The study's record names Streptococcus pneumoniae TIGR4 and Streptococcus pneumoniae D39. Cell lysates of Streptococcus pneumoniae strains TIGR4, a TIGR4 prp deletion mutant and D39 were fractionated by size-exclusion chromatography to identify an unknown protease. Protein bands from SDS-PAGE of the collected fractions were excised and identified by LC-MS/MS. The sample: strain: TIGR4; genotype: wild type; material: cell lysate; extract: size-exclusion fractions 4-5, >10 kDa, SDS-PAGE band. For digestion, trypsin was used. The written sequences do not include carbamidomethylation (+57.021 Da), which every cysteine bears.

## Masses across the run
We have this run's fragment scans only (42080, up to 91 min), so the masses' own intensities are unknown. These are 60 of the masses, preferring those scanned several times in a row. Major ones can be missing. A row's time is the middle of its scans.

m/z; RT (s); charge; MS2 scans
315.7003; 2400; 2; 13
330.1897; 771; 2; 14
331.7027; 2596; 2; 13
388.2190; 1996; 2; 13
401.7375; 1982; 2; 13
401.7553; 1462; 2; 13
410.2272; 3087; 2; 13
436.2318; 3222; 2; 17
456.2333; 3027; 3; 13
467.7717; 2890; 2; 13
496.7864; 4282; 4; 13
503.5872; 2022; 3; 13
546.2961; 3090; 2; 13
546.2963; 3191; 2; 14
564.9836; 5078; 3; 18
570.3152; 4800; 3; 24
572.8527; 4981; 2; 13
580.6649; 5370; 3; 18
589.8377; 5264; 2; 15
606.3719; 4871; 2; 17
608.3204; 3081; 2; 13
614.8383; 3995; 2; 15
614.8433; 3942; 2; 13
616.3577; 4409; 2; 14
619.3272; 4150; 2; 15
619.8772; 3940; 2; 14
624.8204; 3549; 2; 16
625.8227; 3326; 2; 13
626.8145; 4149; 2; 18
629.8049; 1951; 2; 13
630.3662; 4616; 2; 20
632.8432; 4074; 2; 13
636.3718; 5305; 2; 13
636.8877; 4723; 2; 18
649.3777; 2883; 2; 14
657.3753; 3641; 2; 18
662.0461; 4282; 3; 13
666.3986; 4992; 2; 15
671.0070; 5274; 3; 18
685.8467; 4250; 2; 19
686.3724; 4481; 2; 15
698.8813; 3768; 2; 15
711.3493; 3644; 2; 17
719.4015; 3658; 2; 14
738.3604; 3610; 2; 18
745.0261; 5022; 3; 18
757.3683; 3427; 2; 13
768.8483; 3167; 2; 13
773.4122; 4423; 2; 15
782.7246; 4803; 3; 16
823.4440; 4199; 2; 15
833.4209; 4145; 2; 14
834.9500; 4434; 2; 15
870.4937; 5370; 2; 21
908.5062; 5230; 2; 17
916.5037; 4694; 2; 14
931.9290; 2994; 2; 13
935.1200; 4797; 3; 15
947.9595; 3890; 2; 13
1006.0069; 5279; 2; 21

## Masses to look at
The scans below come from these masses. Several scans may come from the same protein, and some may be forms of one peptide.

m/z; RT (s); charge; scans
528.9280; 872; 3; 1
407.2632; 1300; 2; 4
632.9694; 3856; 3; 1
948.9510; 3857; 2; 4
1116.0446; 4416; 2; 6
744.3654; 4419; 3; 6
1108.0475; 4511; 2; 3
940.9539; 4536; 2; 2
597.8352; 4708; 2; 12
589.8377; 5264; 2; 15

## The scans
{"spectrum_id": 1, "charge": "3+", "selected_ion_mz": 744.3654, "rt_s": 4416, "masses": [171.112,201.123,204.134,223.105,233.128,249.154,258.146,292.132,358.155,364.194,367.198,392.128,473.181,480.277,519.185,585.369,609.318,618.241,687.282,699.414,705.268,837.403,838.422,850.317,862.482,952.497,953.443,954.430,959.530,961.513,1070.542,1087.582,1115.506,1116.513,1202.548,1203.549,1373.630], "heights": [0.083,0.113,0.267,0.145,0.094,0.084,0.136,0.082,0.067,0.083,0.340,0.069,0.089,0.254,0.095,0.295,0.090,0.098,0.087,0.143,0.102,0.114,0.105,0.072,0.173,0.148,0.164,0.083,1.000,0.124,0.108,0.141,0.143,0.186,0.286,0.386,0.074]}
Peptide candidates:
  M[Oxidation]NEQVSYLYQPYNPSILR [0.90]
Source protein: Phosphoenolpyruvate-protein phosphotransferase (ptsI, A0A0H2ZMY1)
Peak identities: 480.28 = y8++, 519.19 = b4, 585.37 = y5, 687.28 = b6-H2O, 699.41 = y6, 862.48 = y7, 959.53 = y8, 1070.54 = y9-NH3, 1087.58 = y9

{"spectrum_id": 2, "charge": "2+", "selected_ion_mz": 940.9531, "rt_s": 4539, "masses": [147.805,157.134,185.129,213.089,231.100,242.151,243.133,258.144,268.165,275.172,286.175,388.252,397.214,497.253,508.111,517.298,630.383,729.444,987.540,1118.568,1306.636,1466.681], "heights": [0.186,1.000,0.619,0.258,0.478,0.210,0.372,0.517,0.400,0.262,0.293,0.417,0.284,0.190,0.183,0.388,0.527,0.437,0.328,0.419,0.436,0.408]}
Peptide candidates:
  ALTECSTMEEVLELQK [0.99]
Source protein: Phosphoenolpyruvate-protein phosphotransferase (ptsI, A0A0H2ZMY1)
Peak identities: 157.13 = a2, 185.13 = b2, 242.15 = int. LQ, 243.13 = int. LE, 258.14 = y2-NH3, 268.17 = b3-H2O, 275.17 = y2, 286.18 = b3, 388.25 = y3, 397.21 = b4-H2O, 517.30 = y4, 630.38 = y5, 729.44 = y6, 987.54 = y8, 1118.57 = y9, 1306.64 = y11, 1466.68 = y12

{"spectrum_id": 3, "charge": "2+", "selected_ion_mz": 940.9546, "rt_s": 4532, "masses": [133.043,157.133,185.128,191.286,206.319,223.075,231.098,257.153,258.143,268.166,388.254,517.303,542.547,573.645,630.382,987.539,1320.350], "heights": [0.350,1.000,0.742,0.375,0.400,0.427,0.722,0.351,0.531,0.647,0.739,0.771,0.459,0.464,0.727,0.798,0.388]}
The same precursor as scan 2 and at about the same time. The peaks in common include scan 2's b2, y3, y4, y5 and y8.
Peptide candidates:
  ALTECSTMEEVLELQK [0.90]
Source protein: Phosphoenolpyruvate-protein phosphotransferase (ptsI, A0A0H2ZMY1)
Peak identities: 133.04 = imm. C(cam), 157.13 = a2, 185.13 = b2, 231.10 = int. TE, 258.14 = y2-NH3, 268.17 = b3-H2O, 388.25 = y3, 517.30 = y4, 630.38 = y5, 987.54 = y8

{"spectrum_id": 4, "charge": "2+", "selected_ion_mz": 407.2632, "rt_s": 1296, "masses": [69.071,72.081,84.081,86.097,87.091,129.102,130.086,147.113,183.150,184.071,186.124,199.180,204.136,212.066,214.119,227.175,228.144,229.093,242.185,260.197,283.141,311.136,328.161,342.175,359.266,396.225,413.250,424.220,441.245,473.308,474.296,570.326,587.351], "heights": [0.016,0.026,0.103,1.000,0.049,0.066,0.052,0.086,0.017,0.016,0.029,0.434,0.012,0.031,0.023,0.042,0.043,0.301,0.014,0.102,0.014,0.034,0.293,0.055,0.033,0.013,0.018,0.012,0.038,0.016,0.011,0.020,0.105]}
Peptide candidates:
  LINNVIK [0.99]
Source protein: Phosphoenolpyruvate-protein phosphotransferase (ptsI, A0A0H2ZMY1)
Peak identities: 72.08 = imm. V, 84.08 = imm. K-NH3, 86.10 = imm. L/I, 129.10 = y1-H2O, 130.09 = y1-NH3, 147.11 = y1, 186.12 = int. NV-CO, 199.18 = a2, 214.12 = int. NV, 227.18 = b2, 229.09 = int. NN, 242.19 = y2-H2O, 260.20 = y2, 328.16 = int. NNV, 342.18 = int. INN, 359.27 = y3, 441.25 = int. INNV, 473.31 = y4, 570.33 = y5-NH3, 587.35 = y5

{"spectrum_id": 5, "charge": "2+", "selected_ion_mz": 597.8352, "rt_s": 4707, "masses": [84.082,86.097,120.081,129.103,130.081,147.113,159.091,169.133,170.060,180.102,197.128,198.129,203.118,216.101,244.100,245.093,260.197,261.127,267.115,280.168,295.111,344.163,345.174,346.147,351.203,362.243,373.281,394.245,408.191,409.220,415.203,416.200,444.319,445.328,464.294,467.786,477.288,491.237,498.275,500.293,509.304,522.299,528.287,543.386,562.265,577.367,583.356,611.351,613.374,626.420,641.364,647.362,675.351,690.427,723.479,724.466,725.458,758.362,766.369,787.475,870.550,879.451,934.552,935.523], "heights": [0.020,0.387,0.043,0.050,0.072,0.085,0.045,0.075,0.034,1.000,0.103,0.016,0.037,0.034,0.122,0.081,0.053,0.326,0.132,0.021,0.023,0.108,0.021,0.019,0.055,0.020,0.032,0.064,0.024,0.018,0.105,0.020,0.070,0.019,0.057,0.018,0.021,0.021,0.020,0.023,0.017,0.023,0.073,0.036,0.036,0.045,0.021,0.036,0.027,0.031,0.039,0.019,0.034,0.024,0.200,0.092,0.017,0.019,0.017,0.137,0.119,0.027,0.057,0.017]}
Peptide candidates:
  IM[Oxidation]FPM[Oxidation]VALLK [0.99]
Source protein: Phosphoenolpyruvate-protein phosphotransferase (ptsI, A0A0H2ZMY1)
Peak identities: 84.08 = imm. K-NH3, 86.10 = imm. L/I, 120.08 = imm. F, 129.10 = y1-H2O, 147.11 = y1, 197.13 = b2-CH4SO, 198.13 = b2-CH4SO isotope, 260.20 = y2, 261.13 = b2, 344.16 = int. PM[Oxidation]V, 362.24 = y7-CH4SO++, 373.28 = y3, 394.25 = y7++, 408.19 = b3, 415.20 = int. PM[Oxidation]VA, 444.32 = y4, 528.29 = int. PM[Oxidation]VAL, 543.39 = y5, 626.42 = y6-CH4SO, 690.43 = y6, 723.48 = y7-CH4SO, 787.48 = y7, 870.55 = y8-CH4SO, 934.55 = y8

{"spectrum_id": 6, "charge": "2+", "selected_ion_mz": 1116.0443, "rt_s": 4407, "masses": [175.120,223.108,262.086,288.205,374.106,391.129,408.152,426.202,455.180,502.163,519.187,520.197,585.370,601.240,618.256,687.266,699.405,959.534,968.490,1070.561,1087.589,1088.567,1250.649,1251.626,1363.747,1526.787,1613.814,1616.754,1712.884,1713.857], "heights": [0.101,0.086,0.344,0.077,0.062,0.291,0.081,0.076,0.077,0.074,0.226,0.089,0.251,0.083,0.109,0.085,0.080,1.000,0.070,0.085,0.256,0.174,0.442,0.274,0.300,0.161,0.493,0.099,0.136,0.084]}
Same neutral mass as scan 1, in a different charge state and at about the same time. Recurring here: scan 1's b4, y5, y6, y8 and y9.
Peptide candidates:
  M[Oxidation]NEQVSYLYQPYNPSILR [0.99]
Source protein: Phosphoenolpyruvate-protein phosphotransferase (ptsI, A0A0H2ZMY1)
Peak identities: 175.12 = y1, 262.09 = b2, 288.21 = y2, 374.11 = b3-NH3, 391.13 = b3, 502.16 = b4-NH3, 519.19 = b4, 585.37 = y5, 601.24 = b5-NH3, 618.26 = b5, 687.27 = b6-H2O, 699.41 = y6, 959.53 = y8, 1070.56 = y9-NH3, 1087.59 = y9, 1250.65 = y10, 1363.75 = y11, 1526.79 = y12, 1613.81 = y13, 1712.88 = y14

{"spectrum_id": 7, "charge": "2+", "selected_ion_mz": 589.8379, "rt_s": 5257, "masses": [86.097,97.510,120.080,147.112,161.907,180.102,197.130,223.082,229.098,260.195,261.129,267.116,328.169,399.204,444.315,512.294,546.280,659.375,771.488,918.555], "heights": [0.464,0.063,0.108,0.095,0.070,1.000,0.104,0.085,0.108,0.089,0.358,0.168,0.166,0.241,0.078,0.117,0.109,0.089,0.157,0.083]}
Relative to scan 5, this peptide measures about 15.99 Da lighter. Recurring here: that scan's b2, y1, y2 and y4. Moved by the same mass: scan 5's y7 to 771.49, y8 to 918.56.
Peptide candidates:
  IM[Oxidation]FPMVALLK [0.99]
Source protein: Phosphoenolpyruvate-protein phosphotransferase (ptsI, A0A0H2ZMY1)
Peak identities: 86.10 = imm. L/I, 120.08 = imm. F, 147.11 = y1, 197.13 = b2-CH4SO, 260.20 = y2, 261.13 = b2, 328.17 = int. PMV, 399.20 = int. PMVA, 444.32 = y4, 512.29 = int. PMVAL, 771.49 = y7, 918.56 = y8

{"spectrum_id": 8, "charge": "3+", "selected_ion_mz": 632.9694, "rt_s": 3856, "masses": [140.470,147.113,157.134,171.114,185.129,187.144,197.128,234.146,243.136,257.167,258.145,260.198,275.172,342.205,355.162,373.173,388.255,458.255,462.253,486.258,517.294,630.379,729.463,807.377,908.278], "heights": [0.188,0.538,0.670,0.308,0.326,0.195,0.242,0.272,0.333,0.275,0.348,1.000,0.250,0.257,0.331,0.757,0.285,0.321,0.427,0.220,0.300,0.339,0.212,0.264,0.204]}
Relative to scan 3, this peptide measures about 15.99 Da heavier. Shared peaks include scan 3's b2, y3, y4 and y5.
Peptide candidates:
  ALTECSTM[Oxidation]EEVLELQK [0.90]
Source protein: Phosphoenolpyruvate-protein phosphotransferase (ptsI, A0A0H2ZMY1)
Peak identities: 147.11 = y1, 157.13 = a2, 185.13 = b2, 258.15 = y2-NH3, 275.17 = y2, 342.21 = int. EVL, 388.26 = y3, 517.29 = y4, 630.38 = y5, 729.46 = y6

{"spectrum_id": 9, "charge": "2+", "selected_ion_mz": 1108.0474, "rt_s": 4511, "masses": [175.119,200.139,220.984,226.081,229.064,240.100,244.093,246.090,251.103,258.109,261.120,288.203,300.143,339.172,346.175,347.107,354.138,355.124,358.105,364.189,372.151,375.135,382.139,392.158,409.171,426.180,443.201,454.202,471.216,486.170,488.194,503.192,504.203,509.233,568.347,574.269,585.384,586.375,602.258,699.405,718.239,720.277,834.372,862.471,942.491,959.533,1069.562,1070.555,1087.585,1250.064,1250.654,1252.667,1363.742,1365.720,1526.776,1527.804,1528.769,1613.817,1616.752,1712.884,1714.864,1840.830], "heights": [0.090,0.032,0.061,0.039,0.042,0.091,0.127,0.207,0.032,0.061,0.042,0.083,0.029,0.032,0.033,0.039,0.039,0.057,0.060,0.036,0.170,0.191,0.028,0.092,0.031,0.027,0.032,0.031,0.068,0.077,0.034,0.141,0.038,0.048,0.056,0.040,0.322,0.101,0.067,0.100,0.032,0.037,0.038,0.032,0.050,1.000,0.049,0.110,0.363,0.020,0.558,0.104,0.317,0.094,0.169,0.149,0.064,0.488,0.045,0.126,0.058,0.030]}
Compared with scan 6, this peptide measures about 15.99 Da lighter. Recurring here: scan 6's y6, y8, y9, y10, y11, y12, y13 and y14. Shifted by that mass: that scan's b2 to 246.09, b3 to 375.14, b4 to 503.19, b5 to 602.26.
Peptide candidates:
  MNEQVSYLYQPYNPSILR [0.99]
Source protein: Phosphoenolpyruvate-protein phosphotransferase (ptsI, A0A0H2ZMY1)
Peak identities: 175.12 = y1, 226.08 = int. NE-H2O, 229.06 = b2-NH3, 240.10 = int. EQ-H2O, 244.09 = int. NE, 246.09 = b2, 251.10 = int. SY, 258.11 = int. EQ, 288.20 = y2, 346.18 = int. SYL-H2O, 354.14 = int. NEQ-H2O, 358.11 = b3-NH3, 364.19 = int. SYL, 372.15 = int. NEQ, 375.14 = b3, 471.22 = int. NEQV, 486.17 = b4-NH3, 503.19 = b4, 568.35 = y5-NH3, 602.26 = b5, 699.41 = y6, 862.47 = y7, 942.49 = y8-NH3, 959.53 = y8, 1069.56 = y9-H2O, 1070.56 = y9-NH3, 1087.59 = y9, 1250.65 = y10, 1363.74 = y11, 1526.78 = y12, 1613.82 = y13, 1712.88 = y14

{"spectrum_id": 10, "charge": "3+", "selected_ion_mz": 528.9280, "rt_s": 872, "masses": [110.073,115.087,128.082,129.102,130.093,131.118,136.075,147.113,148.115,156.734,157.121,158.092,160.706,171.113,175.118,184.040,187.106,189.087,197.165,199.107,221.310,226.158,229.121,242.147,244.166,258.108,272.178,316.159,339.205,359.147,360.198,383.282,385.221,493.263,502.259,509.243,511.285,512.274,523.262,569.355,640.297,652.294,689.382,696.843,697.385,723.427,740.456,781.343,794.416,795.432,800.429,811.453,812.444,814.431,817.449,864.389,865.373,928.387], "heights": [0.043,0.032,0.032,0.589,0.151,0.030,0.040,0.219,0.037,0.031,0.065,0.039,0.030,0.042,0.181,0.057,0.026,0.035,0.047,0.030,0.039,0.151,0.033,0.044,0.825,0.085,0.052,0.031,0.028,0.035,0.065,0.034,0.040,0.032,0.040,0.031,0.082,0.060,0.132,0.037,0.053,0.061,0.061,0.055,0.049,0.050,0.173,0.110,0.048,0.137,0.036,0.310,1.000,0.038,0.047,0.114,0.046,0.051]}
Peptide candidates:
  KLDTAKM[Oxidation]EEYANR [0.90]
Source protein: Phosphoenolpyruvate-protein phosphotransferase (ptsI, A0A0H2ZMY1)
Peak identities: 136.08 = imm. Y, 158.09 = y1-NH3, 175.12 = y1, 339.21 = b3-H2O, 360.20 = y3, 511.29 = b5-H2O, 512.27 = b5-NH3, 523.26 = y4, 640.30 = b11-NH3++, 781.34 = y6, 928.39 = y7

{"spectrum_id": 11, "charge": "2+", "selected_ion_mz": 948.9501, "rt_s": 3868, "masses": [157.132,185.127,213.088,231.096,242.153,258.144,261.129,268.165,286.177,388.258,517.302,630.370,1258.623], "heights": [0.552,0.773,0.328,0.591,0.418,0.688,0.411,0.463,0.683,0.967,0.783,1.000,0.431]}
Same neutral mass as scan 8, in a different charge state and at about the same time. Recurring here: that scan's b2, y3, y4 and y5.
Peptide candidates:
  ALTECSTM[Oxidation]EEVLELQK [0.90]
Source protein: Phosphoenolpyruvate-protein phosphotransferase (ptsI, A0A0H2ZMY1)
Peak identities: 157.13 = a2, 185.13 = b2, 242.15 = int. LQ, 258.14 = y2-NH3, 268.17 = b3-H2O, 286.18 = b3, 388.26 = y3, 517.30 = y4, 630.37 = y5

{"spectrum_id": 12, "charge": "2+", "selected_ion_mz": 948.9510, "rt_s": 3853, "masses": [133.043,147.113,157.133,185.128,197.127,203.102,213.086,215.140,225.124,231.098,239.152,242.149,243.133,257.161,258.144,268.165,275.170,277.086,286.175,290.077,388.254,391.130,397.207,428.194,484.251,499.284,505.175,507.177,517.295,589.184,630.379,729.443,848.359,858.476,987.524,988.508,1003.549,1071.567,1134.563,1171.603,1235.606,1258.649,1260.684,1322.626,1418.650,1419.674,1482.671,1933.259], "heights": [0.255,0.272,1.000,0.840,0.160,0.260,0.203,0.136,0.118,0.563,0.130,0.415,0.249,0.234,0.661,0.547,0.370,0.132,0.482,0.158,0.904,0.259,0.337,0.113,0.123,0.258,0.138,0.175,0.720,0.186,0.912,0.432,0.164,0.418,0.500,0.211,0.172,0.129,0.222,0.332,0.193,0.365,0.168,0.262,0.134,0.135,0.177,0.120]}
Same neutral mass as scan 8, at another charge and at about the same time. Recurring here: that scan's b2, y1, y2, y3, y4 and y5.
Peptide candidates:
  ALTECSTM[Oxidation]EEVLELQK [0.99]
Source protein: Phosphoenolpyruvate-protein phosphotransferase (ptsI, A0A0H2ZMY1)
Peak identities: 133.04 = imm. C(cam), 147.11 = y1, 157.13 = a2, 185.13 = b2, 203.10 = int. TE-CO, 213.09 = int. TE-H2O, 225.12 = int. LE-H2O, 231.10 = int. TE, 242.15 = int. LQ, 243.13 = int. LE, 257.16 = y2-H2O, 258.14 = y2-NH3, 268.17 = b3-H2O, 275.17 = y2, 286.18 = b3, 290.08 = int. EC, 388.25 = y3, 397.21 = b4-H2O, 499.28 = y4-H2O, 517.30 = y4, 630.38 = y5, 729.44 = y6, 848.36 = y14-NH3++, 858.48 = y7, 987.52 = y8, 1134.56 = y9, 1235.61 = y10, 1258.65 = y11-CH4SO, 1322.63 = y11, 1482.67 = y12

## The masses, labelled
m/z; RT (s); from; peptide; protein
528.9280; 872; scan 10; KLDTAKM[Oxidation]EEYANR; ptsI
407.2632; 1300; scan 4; LINNVIK; ptsI
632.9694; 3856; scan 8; ALTECSTM[Oxidation]EEVLELQK; ptsI
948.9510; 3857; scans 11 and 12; ALTECSTM[Oxidation]EEVLELQK; ptsI
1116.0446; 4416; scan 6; M[Oxidation]NEQVSYLYQPYNPSILR; ptsI
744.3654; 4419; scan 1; M[Oxidation]NEQVSYLYQPYNPSILR; ptsI
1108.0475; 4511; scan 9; MNEQVSYLYQPYNPSILR; ptsI
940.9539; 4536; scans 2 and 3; ALTECSTMEEVLELQK; ptsI
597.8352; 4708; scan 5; IM[Oxidation]FPM[Oxidation]VALLK; ptsI
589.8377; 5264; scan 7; IM[Oxidation]FPMVALLK; ptsI

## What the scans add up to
- Scans 1, 2, 3, 4, 5, 6, 7, 8, 9, 10, 11 and 12: 5 peptides of Phosphoenolpyruvate-protein phosphotransferase (ptsI, A0A0H2ZMY1). These scans cover residues 392-401, 470-494 and 543-571 of its 577 residues.